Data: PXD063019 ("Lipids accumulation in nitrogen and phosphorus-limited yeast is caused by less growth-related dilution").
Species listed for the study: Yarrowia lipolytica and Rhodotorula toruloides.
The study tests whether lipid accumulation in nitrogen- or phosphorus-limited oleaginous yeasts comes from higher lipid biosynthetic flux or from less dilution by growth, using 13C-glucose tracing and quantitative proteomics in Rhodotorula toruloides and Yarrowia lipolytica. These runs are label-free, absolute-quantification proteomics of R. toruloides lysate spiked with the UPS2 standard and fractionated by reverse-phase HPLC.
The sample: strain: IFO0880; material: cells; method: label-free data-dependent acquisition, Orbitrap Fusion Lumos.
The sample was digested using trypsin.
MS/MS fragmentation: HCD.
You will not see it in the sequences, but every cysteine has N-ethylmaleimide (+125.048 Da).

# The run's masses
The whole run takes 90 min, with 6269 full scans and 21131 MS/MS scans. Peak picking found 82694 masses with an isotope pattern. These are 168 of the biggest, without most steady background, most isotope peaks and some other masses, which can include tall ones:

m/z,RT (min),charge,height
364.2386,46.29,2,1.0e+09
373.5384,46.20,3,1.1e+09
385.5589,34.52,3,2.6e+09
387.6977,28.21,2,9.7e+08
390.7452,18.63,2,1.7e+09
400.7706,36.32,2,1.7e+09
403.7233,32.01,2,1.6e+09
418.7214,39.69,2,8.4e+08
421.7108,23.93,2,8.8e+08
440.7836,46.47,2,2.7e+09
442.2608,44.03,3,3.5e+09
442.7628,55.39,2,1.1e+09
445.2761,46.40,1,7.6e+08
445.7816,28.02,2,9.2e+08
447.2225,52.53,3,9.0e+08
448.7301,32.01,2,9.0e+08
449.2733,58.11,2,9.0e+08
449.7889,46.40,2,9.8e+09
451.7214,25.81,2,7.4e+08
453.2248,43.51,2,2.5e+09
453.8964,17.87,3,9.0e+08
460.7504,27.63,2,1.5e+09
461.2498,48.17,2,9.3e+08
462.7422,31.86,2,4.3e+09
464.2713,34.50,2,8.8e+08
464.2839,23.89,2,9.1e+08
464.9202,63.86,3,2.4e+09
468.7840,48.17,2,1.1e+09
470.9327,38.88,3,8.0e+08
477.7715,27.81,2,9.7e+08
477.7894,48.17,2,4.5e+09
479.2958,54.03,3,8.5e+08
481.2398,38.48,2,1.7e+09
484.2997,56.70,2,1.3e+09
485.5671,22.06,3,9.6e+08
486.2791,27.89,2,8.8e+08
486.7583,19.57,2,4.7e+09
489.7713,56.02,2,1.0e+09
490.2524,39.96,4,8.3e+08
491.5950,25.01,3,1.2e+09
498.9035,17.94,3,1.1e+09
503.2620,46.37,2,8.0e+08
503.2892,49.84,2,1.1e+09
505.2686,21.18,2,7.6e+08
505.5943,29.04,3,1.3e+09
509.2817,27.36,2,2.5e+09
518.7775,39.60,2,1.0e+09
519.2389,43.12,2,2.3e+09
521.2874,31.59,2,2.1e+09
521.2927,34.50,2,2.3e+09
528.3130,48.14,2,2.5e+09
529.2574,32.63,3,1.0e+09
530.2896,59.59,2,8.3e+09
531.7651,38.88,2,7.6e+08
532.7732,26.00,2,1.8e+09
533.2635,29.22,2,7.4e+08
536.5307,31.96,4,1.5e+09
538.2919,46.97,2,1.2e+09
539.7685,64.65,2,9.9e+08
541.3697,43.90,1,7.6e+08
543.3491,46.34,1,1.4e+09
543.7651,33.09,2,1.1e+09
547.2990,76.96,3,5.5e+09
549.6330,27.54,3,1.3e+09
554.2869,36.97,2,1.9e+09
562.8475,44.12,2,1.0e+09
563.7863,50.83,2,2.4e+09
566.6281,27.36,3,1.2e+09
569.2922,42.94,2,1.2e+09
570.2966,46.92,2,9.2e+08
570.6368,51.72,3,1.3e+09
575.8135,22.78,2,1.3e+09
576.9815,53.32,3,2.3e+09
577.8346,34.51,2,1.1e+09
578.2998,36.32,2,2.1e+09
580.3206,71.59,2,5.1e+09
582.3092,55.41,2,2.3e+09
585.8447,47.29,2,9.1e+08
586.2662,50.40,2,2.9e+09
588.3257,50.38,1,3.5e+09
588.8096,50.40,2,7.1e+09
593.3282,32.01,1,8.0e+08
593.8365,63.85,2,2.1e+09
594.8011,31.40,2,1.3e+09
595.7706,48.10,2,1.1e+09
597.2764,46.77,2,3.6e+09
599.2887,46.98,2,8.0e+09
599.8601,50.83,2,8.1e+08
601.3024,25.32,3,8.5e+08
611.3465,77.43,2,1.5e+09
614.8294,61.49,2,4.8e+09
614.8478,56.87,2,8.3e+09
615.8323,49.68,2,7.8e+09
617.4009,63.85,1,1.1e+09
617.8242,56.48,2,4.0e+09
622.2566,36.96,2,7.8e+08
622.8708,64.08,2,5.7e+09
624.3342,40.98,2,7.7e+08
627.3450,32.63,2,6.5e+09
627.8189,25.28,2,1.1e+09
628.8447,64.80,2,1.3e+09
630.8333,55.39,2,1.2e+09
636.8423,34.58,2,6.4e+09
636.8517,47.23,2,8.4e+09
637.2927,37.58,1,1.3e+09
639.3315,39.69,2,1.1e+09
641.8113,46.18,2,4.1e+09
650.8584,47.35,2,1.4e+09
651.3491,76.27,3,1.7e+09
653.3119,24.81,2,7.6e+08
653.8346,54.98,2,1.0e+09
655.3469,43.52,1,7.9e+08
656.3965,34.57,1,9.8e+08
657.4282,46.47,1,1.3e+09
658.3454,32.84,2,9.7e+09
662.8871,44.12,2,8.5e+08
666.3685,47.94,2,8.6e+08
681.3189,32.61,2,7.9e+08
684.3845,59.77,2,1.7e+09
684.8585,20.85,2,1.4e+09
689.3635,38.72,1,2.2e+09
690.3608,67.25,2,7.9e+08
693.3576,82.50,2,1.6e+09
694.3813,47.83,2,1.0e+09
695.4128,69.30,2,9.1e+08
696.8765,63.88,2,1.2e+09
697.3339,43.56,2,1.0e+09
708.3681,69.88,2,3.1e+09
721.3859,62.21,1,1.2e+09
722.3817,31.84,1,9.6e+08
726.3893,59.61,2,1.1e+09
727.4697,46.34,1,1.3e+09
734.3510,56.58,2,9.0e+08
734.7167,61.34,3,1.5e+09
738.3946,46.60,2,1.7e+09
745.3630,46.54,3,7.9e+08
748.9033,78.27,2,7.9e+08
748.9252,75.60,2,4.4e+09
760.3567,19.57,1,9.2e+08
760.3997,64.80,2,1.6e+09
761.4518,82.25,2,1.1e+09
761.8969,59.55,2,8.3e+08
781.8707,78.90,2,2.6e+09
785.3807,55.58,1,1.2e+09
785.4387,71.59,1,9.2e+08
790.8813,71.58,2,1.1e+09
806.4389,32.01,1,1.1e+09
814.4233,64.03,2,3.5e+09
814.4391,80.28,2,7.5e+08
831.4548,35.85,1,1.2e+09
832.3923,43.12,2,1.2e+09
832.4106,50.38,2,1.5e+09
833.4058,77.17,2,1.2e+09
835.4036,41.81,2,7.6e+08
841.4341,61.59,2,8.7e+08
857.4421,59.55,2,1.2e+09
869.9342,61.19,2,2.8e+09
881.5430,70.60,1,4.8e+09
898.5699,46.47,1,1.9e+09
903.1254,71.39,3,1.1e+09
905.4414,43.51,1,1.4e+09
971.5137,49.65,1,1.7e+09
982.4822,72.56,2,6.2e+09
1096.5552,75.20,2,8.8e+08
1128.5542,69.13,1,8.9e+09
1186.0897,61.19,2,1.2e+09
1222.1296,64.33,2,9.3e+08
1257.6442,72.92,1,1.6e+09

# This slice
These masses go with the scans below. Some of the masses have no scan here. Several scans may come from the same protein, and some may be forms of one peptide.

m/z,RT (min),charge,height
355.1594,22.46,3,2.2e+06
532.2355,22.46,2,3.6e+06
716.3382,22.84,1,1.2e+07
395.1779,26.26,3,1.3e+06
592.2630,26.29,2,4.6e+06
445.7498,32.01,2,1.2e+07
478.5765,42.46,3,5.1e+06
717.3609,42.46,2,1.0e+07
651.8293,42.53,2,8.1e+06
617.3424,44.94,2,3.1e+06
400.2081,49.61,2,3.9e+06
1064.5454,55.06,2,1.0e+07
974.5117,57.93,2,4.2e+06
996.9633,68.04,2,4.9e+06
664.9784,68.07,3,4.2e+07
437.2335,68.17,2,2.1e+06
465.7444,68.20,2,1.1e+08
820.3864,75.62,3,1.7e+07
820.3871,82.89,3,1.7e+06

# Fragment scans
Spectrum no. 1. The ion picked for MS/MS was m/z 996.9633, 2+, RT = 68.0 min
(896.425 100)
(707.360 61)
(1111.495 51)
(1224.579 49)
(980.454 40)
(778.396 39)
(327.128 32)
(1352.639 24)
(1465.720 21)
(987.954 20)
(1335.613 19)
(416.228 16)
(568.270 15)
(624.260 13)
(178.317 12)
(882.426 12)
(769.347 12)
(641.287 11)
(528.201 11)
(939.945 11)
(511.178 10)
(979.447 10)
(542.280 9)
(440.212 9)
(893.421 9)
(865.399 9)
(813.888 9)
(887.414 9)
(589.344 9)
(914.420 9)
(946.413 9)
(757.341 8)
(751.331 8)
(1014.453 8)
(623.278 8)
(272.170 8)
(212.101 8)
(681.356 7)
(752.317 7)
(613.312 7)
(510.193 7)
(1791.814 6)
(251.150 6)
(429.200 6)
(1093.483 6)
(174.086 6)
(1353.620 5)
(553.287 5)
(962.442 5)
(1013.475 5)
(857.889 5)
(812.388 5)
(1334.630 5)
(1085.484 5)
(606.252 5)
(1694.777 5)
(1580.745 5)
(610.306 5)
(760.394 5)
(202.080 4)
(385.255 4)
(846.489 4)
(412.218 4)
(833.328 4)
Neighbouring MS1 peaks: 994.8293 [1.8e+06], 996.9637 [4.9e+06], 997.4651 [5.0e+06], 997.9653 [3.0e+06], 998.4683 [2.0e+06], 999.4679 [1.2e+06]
ID: NSPNDLQLMSDAPGHHLF
Assignment confidence: 99%
From: RNA cytidine acetyltransferase (FGENESH: predicted gene_15.219, A0A0K3CQU4)
Ions assigned: 896.425 -> y16++, 707.360 -> y6, 1111.495 -> y10, 1224.579 -> y11, 980.454 -> y9, 778.396 -> y7, 327.128 -> internal PND, 1352.639 -> y12, 1465.720 -> y13, 987.954 -> precursor-H2O++, 1335.613 -> y12-NH3, 416.228 -> y3, 568.270 -> internal PNDLQ, 624.260 -> b6-NH3, 882.426 -> b8, 769.347 -> b7, 641.287 -> b6, 528.201 -> b5, 939.945 -> y17++, 511.178 -> b5-NH3, 542.280 -> internal PGHHL, 440.212 -> internal PNDL, 893.421 -> y8, 865.399 -> b8-NH3, 887.414 -> y16-H2O++, 914.420 -> b17++, 751.331 -> b7-H2O, 623.278 -> b6-H2O, 212.101 -> internal PN, 681.356 -> internal PNDLQL, 752.317 -> b7-NH3, 510.193 -> b5-H2O, 251.150 -> internal HL, 429.200 -> internal PGHH, 1093.483 -> y10-H2O, 174.086 -> a2, 553.287 -> y4, 962.442 -> y9-H2O, 1013.475 -> b9, 857.889 -> b16++, 1334.630 -> y12-H2O, 1694.777 -> y15, 1580.745 -> y14, 610.306 -> y5, 202.080 -> b2

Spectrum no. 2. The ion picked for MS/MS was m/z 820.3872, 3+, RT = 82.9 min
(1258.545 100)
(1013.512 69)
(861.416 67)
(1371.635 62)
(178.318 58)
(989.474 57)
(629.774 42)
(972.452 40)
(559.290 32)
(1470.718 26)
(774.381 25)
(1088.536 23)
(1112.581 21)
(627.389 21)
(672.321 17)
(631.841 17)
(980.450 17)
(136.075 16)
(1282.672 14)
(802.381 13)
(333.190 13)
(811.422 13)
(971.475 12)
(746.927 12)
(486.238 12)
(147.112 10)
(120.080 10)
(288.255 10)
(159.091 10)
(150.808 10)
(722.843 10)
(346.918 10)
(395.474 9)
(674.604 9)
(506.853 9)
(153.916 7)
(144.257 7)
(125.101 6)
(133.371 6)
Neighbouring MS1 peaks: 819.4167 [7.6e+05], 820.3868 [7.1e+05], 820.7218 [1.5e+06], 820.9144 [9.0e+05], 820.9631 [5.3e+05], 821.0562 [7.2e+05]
ID: LGWEEHLDYDIVQSTNPEWK
Assignment confidence: 99%
From: RNA cytidine acetyltransferase (FGENESH: predicted gene_15.219, A0A0K3CQU4)
Ions assigned: 1258.545 -> b10, 861.416 -> y7, 1371.635 -> b11, 989.474 -> y8, 629.774 -> b10++, 972.452 -> y8-NH3, 559.290 -> y4, 774.381 -> y6, 1088.536 -> y9, 980.450 -> b8, 136.075 -> immonium Y, 333.190 -> y2, 971.475 -> y8-H2O, 486.238 -> b4, 147.112 -> y1, 159.091 -> immonium W

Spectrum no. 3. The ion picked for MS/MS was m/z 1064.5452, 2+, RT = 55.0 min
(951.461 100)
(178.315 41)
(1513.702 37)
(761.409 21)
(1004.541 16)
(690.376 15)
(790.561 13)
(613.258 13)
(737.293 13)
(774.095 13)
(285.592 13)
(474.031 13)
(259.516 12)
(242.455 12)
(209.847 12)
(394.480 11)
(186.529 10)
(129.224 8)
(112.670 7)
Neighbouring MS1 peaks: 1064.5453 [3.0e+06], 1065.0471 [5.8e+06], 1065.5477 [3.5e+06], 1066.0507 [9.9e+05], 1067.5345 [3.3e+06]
ID: ILPAAN(deam)GSNGEVSGVATQLSNK
Assignment confidence: 35%
Other contenders: ILPAANGSN(deam)GEVSGVATQLSNK [25%]; anything else [40%]
From: RNA cytidine acetyltransferase (FGENESH: predicted gene_15.219, A0A0K3CQU4), if the peptide is right
Ions assigned (top candidate): 951.461 -> y20++, 761.409 -> y7, 1004.541 -> y10, 690.376 -> y6

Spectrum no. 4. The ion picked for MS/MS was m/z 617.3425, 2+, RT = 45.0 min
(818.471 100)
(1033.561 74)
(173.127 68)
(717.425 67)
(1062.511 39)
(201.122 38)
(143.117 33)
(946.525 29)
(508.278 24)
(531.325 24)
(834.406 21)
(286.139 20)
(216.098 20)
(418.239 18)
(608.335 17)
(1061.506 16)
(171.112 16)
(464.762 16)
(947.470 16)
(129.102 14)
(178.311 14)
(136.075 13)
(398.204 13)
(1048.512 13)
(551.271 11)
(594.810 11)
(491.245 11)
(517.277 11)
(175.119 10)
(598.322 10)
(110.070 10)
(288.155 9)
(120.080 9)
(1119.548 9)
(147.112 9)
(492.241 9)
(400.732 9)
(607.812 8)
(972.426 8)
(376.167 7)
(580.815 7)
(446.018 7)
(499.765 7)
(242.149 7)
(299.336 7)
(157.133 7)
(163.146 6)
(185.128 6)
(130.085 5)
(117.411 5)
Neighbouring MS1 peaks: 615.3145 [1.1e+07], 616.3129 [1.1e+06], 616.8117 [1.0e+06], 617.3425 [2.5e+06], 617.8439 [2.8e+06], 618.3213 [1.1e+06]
ID: SLSQTVSLTAAR
Assignment confidence: 99%
From: RNA cytidine acetyltransferase (FGENESH: predicted gene_15.219, A0A0K3CQU4)
Ions assigned: 818.471 -> y8, 1033.561 -> y10, 173.127 -> a2, 717.425 -> y7, 201.122 -> b2, 946.525 -> y9, 508.278 -> y10-H2O++, 531.325 -> y5, 216.098 -> internal SQ, 418.239 -> y4, 608.335 -> precursor-H2O++, 464.762 -> y9-H2O++, 398.204 -> b4-H2O, 175.119 -> y1, 598.322 -> b6-H2O, 288.155 -> b3, 400.732 -> y8-H2O++

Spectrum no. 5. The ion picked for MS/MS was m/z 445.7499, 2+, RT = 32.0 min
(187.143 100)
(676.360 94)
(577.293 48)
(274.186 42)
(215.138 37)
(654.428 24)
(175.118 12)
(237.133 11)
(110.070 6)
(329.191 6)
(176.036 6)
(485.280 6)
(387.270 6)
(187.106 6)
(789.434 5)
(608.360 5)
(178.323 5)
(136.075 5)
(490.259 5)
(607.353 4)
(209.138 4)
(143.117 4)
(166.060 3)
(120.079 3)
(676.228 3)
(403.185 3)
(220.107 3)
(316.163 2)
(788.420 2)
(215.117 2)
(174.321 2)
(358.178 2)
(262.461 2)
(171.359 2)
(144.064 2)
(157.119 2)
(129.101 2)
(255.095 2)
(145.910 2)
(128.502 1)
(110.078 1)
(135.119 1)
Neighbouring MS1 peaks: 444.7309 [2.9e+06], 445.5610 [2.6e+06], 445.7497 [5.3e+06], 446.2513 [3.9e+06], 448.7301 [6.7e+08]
ID: TLVSTDVR
Assignment confidence: 95%
From: RNA cytidine acetyltransferase (FGENESH: predicted gene_15.219, A0A0K3CQU4)
Ions assigned: 187.143 -> a2, 676.360 -> y6, 577.293 -> y5, 274.186 -> y2, 215.138 -> b2, 175.118 -> y1, 187.106 -> internal VS, 789.434 -> y7, 490.259 -> y4

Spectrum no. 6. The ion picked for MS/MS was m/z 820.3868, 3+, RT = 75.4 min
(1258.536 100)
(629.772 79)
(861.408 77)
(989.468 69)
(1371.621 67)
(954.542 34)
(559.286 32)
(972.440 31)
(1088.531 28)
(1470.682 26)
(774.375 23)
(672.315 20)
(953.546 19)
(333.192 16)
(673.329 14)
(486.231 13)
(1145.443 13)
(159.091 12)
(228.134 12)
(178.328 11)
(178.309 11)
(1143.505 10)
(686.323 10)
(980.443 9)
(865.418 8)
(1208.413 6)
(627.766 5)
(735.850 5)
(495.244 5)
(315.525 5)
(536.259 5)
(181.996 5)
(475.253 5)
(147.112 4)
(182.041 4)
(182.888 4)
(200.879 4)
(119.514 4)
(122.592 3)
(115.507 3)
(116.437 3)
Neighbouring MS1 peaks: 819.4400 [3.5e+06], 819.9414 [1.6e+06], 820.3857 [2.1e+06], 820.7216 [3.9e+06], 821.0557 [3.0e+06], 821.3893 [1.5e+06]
Same precursor as scan 2, but 8 min earlier. Shared peaks include scan 2's b11, y1, y2, y4, y6, y7, y8 and y9.
ID: LGWEEHLDYDIVQSTNPEWK
Assignment confidence: 99%
From: RNA cytidine acetyltransferase (FGENESH: predicted gene_15.219, A0A0K3CQU4)
Ions assigned: 1258.536 -> b10, 629.772 -> b10++, 861.408 -> y7, 989.468 -> y8, 1371.621 -> b11, 559.286 -> y4, 972.440 -> y8-NH3, 1088.531 -> y9, 1470.682 -> b12, 774.375 -> y6, 333.192 -> y2, 673.329 -> y5, 486.231 -> b4, 159.091 -> immonium W, 228.134 -> internal VQ, 1143.505 -> b9, 686.323 -> b11++, 980.443 -> b8, 865.418 -> b7, 735.850 -> b12++, 495.244 -> y8++, 536.259 -> y9-NH3++, 147.112 -> y1

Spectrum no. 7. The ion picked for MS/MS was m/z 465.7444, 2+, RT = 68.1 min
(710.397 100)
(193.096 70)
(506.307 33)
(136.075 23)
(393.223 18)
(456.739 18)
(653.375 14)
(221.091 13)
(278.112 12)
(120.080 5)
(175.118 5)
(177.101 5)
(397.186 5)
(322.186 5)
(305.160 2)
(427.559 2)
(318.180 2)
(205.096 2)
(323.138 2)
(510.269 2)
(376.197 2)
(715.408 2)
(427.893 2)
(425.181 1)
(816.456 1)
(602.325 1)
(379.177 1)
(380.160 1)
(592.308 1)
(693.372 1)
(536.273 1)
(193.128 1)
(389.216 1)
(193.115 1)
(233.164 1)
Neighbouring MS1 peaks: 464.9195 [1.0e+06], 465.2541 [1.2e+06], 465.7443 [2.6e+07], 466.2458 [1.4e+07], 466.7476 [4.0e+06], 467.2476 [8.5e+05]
ID: GYGFLAFR
Assignment confidence: 99%
From: BY PROTMAP: gi|472581238|gb|EMS18982.1| polyadenylate-binding protein [Rhodosporidium toruloides NP11] gi|647399965|emb|CDR44981.1| RHTO0S10e03862g1_1 [Rhodosporidium toruloides] (FGENESH: predicted gene_6.245, A0A0K3CFW4)
Ions assigned: 710.397 -> y6, 193.096 -> a2, 506.307 -> y4, 136.075 -> immonium Y, 393.223 -> y3, 456.739 -> precursor-H2O++, 653.375 -> y5, 221.091 -> b2, 278.112 -> b3, 120.080 -> immonium F, 175.118 -> y1, 177.101 -> internal GF-CO, 397.186 -> a4, 322.186 -> y2, 305.160 -> y2-NH3, 318.180 -> internal GFL, 205.096 -> internal GF, 376.197 -> y3-NH3, 425.181 -> b4, 693.372 -> y6-NH3, 389.216 -> internal GFLA

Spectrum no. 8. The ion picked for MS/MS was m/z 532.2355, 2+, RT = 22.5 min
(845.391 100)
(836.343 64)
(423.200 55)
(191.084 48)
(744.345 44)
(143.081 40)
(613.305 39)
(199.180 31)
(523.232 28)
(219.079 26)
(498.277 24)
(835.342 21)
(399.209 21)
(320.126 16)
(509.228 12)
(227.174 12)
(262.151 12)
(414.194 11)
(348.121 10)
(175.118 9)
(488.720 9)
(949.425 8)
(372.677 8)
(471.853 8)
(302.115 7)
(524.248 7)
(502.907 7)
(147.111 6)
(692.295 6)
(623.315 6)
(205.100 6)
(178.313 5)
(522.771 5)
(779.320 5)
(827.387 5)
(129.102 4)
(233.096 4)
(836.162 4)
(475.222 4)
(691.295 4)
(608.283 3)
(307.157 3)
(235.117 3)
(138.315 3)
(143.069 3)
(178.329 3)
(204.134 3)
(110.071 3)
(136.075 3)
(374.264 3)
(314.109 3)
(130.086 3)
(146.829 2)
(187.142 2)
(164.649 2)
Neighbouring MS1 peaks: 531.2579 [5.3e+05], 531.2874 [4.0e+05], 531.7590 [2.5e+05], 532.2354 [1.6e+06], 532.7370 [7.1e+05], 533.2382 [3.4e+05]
ID: SMTMDVHSR
Assignment confidence: 99%
From: RNA cytidine acetyltransferase (FGENESH: predicted gene_15.219, A0A0K3CQU4)
Ions assigned: 845.391 -> y7, 423.200 -> y7++, 191.084 -> a2, 744.345 -> y6, 613.305 -> y5, 523.232 -> precursor-H2O++, 219.079 -> b2, 498.277 -> y4, 399.209 -> y3, 320.126 -> b3, 262.151 -> y2, 414.194 -> y7-H2O++, 348.121 -> internal TMD, 175.118 -> y1, 488.720 -> y8++, 372.677 -> y6++, 302.115 -> b3-H2O, 205.100 -> internal MT-CO, 827.387 -> y7-H2O, 233.096 -> internal MT, 307.157 -> y5++, 110.071 -> immonium H

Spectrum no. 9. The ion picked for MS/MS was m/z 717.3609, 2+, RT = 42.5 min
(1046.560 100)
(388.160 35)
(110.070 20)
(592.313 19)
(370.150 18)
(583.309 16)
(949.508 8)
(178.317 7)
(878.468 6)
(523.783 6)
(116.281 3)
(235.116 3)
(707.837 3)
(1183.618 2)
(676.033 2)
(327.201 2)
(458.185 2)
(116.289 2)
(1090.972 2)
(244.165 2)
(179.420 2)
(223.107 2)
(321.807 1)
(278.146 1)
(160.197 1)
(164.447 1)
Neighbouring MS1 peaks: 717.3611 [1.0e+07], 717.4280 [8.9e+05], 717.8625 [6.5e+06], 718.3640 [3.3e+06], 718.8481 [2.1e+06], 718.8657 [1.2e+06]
ID: SYHPASEVFLQR
Assignment confidence: 90%
From: RNA cytidine acetyltransferase (FGENESH: predicted gene_15.219, A0A0K3CQU4)
Ions assigned: 1046.560 -> y9, 388.160 -> b3, 110.070 -> immonium H, 592.313 -> y10++, 370.150 -> b3-H2O, 583.309 -> y10-H2O++, 949.508 -> y8, 878.468 -> y7, 523.783 -> y9++, 235.116 -> internal HP, 1183.618 -> y10, 223.107 -> a2

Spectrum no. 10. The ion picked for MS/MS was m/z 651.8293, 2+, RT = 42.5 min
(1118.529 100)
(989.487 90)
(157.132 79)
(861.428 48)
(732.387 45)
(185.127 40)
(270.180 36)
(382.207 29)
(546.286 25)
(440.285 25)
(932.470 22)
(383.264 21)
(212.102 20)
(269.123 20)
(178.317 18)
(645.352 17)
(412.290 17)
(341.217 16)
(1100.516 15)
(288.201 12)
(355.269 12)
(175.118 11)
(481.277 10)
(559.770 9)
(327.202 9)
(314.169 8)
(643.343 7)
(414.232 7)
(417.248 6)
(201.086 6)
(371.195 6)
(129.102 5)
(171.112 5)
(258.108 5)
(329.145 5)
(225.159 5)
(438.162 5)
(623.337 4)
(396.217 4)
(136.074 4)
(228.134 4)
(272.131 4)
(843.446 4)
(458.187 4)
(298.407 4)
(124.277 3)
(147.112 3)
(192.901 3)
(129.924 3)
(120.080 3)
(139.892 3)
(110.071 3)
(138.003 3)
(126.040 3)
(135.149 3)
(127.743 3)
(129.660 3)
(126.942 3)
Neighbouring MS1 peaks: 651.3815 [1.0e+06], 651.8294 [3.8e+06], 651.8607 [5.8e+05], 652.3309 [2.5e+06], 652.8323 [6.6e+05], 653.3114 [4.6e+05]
ID: AIEGAESVEEIR
Assignment confidence: 99%
From: U2 small nuclear ribonucleoprotein A' (FGENESH: predicted gene_1.116, A0A0K3C715)
Ions assigned: 1118.529 -> y10, 989.487 -> y9, 157.132 -> a2, 861.428 -> y7, 732.387 -> y6, 185.127 -> b2, 546.286 -> y4, 932.470 -> y8, 645.352 -> y5, 1100.516 -> y10-H2O, 288.201 -> y2, 175.118 -> y1, 559.770 -> y10++, 314.169 -> b3, 417.248 -> y3, 201.086 -> internal AE, 371.195 -> b4, 258.108 -> internal EGA

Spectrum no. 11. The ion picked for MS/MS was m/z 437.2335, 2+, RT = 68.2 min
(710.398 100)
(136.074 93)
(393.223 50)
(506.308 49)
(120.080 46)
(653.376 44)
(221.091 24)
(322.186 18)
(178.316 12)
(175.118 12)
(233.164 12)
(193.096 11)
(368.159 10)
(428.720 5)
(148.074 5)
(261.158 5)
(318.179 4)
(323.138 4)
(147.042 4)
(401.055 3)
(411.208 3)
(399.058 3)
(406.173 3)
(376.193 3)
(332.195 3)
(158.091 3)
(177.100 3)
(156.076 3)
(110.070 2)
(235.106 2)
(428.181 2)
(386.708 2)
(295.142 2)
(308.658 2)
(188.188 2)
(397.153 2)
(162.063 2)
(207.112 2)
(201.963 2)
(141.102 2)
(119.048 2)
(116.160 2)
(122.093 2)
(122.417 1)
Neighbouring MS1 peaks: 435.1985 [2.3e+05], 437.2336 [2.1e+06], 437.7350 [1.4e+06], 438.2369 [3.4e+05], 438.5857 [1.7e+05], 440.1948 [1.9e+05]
Relative to scan 7, this peptide measures about 57.02 Da lighter. Shared peaks include scan 7's y1, y2, y3, y4, y5 and y6. Shifted by that mass: that scan's b3 to 221.091 (b2 here), b4 to 368.159 (b3 here).
ID: YGFLAFR
Assignment confidence: 99%
From: BY PROTMAP: gi|472581238|gb|EMS18982.1| polyadenylate-binding protein [Rhodosporidium toruloides NP11] gi|647399965|emb|CDR44981.1| RHTO0S10e03862g1_1 [Rhodosporidium toruloides] (FGENESH: predicted gene_6.245, A0A0K3CFW4)
Ions assigned: 710.398 -> y6, 136.074 -> immonium Y, 393.223 -> y3, 506.308 -> y4, 120.080 -> immonium F, 653.376 -> y5, 221.091 -> b2, 322.186 -> y2, 175.118 -> y1, 233.164 -> internal FL-CO, 193.096 -> a2, 368.159 -> b3, 428.720 -> precursor-NH3++, 261.158 -> internal FL, 318.179 -> internal GFL, 376.193 -> y3-NH3, 332.195 -> internal FLA, 158.091 -> y1-NH3

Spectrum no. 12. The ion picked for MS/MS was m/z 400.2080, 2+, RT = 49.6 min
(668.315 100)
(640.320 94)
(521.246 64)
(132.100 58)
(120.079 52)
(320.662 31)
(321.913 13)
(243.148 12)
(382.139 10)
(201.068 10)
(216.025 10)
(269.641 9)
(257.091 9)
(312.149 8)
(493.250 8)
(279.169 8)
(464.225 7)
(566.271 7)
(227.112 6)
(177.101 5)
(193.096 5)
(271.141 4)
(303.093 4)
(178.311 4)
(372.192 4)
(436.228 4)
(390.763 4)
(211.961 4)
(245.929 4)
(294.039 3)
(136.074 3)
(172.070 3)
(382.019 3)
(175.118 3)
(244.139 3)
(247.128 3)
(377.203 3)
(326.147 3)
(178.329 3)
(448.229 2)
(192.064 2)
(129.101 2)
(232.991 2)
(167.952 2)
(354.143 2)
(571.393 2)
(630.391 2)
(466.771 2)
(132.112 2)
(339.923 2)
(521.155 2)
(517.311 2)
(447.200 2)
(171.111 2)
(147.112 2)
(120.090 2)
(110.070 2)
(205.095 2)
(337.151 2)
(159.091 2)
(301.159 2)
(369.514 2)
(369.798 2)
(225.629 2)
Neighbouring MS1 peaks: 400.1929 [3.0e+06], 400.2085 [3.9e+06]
ID: SRGYGFL
Assignment confidence: 90%
From: BY PROTMAP: gi|472581238|gb|EMS18982.1| polyadenylate-binding protein [Rhodosporidium toruloides NP11] gi|647399965|emb|CDR44981.1| RHTO0S10e03862g1_1 [Rhodosporidium toruloides] (FGENESH: predicted gene_6.245, A0A0K3CFW4)
Ions assigned: 668.315 -> b6, 640.320 -> a6, 521.246 -> b5, 132.100 -> y1, 120.079 -> immonium F, 493.250 -> a5, 279.169 -> y2, 464.225 -> b4, 227.112 -> b2-NH3, 177.101 -> internal GF-CO, 436.228 -> a4, 136.074 -> immonium Y, 244.139 -> b2, 326.147 -> b6-NH3++, 447.200 -> b4-NH3, 205.095 -> internal GF, 301.159 -> b3

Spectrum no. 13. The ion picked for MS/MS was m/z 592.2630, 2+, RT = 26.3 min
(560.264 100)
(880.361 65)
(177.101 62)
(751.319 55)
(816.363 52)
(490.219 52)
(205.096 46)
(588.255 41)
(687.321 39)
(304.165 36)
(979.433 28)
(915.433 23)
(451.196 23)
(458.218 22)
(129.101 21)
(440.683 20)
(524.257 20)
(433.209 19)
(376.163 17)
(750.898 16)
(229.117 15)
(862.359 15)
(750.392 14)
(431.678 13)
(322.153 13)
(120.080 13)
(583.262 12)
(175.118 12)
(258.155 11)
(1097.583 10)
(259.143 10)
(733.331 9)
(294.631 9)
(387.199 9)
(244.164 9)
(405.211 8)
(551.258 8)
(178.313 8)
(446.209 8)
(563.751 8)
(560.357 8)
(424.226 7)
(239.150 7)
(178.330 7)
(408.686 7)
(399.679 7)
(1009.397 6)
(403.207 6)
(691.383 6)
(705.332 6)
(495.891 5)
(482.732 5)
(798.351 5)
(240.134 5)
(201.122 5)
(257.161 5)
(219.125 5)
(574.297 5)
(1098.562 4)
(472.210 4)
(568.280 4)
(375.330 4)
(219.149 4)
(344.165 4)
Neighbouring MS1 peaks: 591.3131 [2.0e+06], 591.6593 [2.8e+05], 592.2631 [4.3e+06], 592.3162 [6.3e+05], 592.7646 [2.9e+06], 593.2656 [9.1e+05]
ID: GFVEYHEM(ox)R
Assignment confidence: 99%
From: BY PROTMAP: gi|472581238|gb|EMS18982.1| polyadenylate-binding protein [Rhodosporidium toruloides NP11] gi|647399965|emb|CDR44981.1| RHTO0S10e03862g1_1 [Rhodosporidium toruloides] (FGENESH: predicted gene_6.245, A0A0K3CFW4)
Ions assigned: 560.264 -> precursor-CH4SO++, 880.361 -> y6, 177.101 -> a2, 751.319 -> y5, 816.363 -> y6-CH4SO, 490.219 -> y7++, 205.096 -> b2, 588.255 -> y4, 687.321 -> y5-CH4SO, 304.165 -> b3, 979.433 -> y7, 915.433 -> y7-CH4SO, 451.196 -> y3, 458.218 -> y7-CH4SO++, 440.683 -> y6++, 524.257 -> y4-CH4SO, 433.209 -> b4, 376.163 -> y5++, 229.117 -> internal VE, 431.678 -> y6-H2O++, 322.153 -> y2, 120.080 -> immonium F, 583.262 -> precursor-H2O++, 175.118 -> y1, 258.155 -> y2-CH4SO, 733.331 -> b6, 294.631 -> y4++, 387.199 -> y3-CH4SO, 405.211 -> a4, 563.751 -> y8++, 408.686 -> y6-CH4SO++, 1009.397 -> b8, 705.332 -> a6, 201.122 -> internal VE-CO, 344.165 -> y5-CH4SO++

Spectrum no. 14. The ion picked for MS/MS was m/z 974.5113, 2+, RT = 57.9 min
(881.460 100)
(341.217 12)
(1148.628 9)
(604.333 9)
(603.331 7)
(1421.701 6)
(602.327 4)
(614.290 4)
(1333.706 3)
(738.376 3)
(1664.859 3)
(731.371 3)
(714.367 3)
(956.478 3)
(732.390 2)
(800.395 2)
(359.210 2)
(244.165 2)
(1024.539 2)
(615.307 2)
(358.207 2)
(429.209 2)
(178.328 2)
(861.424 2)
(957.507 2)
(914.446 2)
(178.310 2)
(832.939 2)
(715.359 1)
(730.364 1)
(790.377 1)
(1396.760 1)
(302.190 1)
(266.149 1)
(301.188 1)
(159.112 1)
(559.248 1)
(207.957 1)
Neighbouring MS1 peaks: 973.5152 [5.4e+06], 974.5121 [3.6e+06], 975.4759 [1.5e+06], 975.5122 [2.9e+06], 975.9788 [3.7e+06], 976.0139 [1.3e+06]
ID: SVPPAYGQPSLLGPGGEPPK
Assignment confidence: 90%
From: BY PROTMAP: gi|472581238|gb|EMS18982.1| polyadenylate-binding protein [Rhodosporidium toruloides NP11] gi|647399965|emb|CDR44981.1| RHTO0S10e03862g1_1 [Rhodosporidium toruloides] (FGENESH: predicted gene_6.245, A0A0K3CFW4)
Ions assigned: 881.460 -> y18++, 341.217 -> y3, 1148.628 -> y12, 614.290 -> internal PPAYGQ, 1333.706 -> y14, 738.376 -> y8, 1664.859 -> y17, 800.395 -> b8, 244.165 -> y2, 615.307 -> b6, 429.209 -> internal PPAY, 832.939 -> y17++, 266.149 -> b3-H2O, 159.112 -> a2

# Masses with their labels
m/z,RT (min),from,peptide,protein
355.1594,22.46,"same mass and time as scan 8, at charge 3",SMTMDVHSR,RNA cytidine acetyltransferase (A0A0K3CQU4)
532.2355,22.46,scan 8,SMTMDVHSR,RNA cytidine acetyltransferase (A0A0K3CQU4)
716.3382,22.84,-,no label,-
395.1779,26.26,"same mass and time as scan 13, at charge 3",GFVEYHEM(ox)R,BY PROTMAP: gi|472581238|gb|EMS18982.1| polyadenylate-binding protein [Rhodosporidium toruloides NP11] gi|647399965|emb|CDR44981.1| RHTO0S10e03862g1_1 [Rhodosporidium toruloides] (A0A0K3CFW4)
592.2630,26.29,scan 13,GFVEYHEM(ox)R,BY PROTMAP: gi|472581238|gb|EMS18982.1| polyadenylate-binding protein [Rhodosporidium toruloides NP11] gi|647399965|emb|CDR44981.1| RHTO0S10e03862g1_1 [Rhodosporidium toruloides] (A0A0K3CFW4)
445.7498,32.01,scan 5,TLVSTDVR,RNA cytidine acetyltransferase (A0A0K3CQU4)
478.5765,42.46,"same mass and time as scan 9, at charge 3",SYHPASEVFLQR,RNA cytidine acetyltransferase (A0A0K3CQU4)
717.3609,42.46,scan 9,SYHPASEVFLQR,RNA cytidine acetyltransferase (A0A0K3CQU4)
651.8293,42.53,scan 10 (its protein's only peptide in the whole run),AIEGAESVEEIR,U2 small nuclear ribonucleoprotein A' (A0A0K3C715) (rests on one peptide)
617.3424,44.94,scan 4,SLSQTVSLTAAR,RNA cytidine acetyltransferase (A0A0K3CQU4)
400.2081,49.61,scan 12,SRGYGFL,BY PROTMAP: gi|472581238|gb|EMS18982.1| polyadenylate-binding protein [Rhodosporidium toruloides NP11] gi|647399965|emb|CDR44981.1| RHTO0S10e03862g1_1 [Rhodosporidium toruloides] (A0A0K3CFW4)
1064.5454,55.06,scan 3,ILPAAN(deam)GSNGEVSGVATQLSNK (only a guess),"RNA cytidine acetyltransferase (A0A0K3CQU4), if the peptide is right"
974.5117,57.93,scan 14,SVPPAYGQPSLLGPGGEPPK,BY PROTMAP: gi|472581238|gb|EMS18982.1| polyadenylate-binding protein [Rhodosporidium toruloides NP11] gi|647399965|emb|CDR44981.1| RHTO0S10e03862g1_1 [Rhodosporidium toruloides] (A0A0K3CFW4)
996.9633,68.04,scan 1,NSPNDLQLMSDAPGHHLF,RNA cytidine acetyltransferase (A0A0K3CQU4)
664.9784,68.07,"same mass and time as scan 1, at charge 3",NSPNDLQLMSDAPGHHLF,RNA cytidine acetyltransferase (A0A0K3CQU4)
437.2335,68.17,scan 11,YGFLAFR,BY PROTMAP: gi|472581238|gb|EMS18982.1| polyadenylate-binding protein [Rhodosporidium toruloides NP11] gi|647399965|emb|CDR44981.1| RHTO0S10e03862g1_1 [Rhodosporidium toruloides] (A0A0K3CFW4)
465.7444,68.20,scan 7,GYGFLAFR,BY PROTMAP: gi|472581238|gb|EMS18982.1| polyadenylate-binding protein [Rhodosporidium toruloides NP11] gi|647399965|emb|CDR44981.1| RHTO0S10e03862g1_1 [Rhodosporidium toruloides] (A0A0K3CFW4)
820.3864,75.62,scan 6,LGWEEHLDYDIVQSTNPEWK,RNA cytidine acetyltransferase (A0A0K3CQU4)
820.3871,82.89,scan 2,LGWEEHLDYDIVQSTNPEWK,RNA cytidine acetyltransferase (A0A0K3CQU4)

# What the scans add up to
- Scans 1, 2, 4, 5, 6, 8 and 9: 6 peptides of RNA cytidine acetyltransferase (FGENESH: predicted gene_15.219, A0A0K3CQU4). These scans cover residues 182-190, 305-316, 363-382, 558-569, 581-598 and 854-861 of its 1103 residues. Scan 3 may belong here too.
- Scans 7, 11, 12, 13 and 14: 5 peptides of BY PROTMAP: gi|472581238|gb|EMS18982.1| polyadenylate-binding protein [Rhodosporidium toruloides NP11] gi|647399965|emb|CDR44981.1| RHTO0S10e03862g1_1 [Rhodosporidium toruloides] (FGENESH: predicted gene_6.245, A0A0K3CFW4). These scans cover residues 7-26, 73-81 and 160-169 of its 406 residues.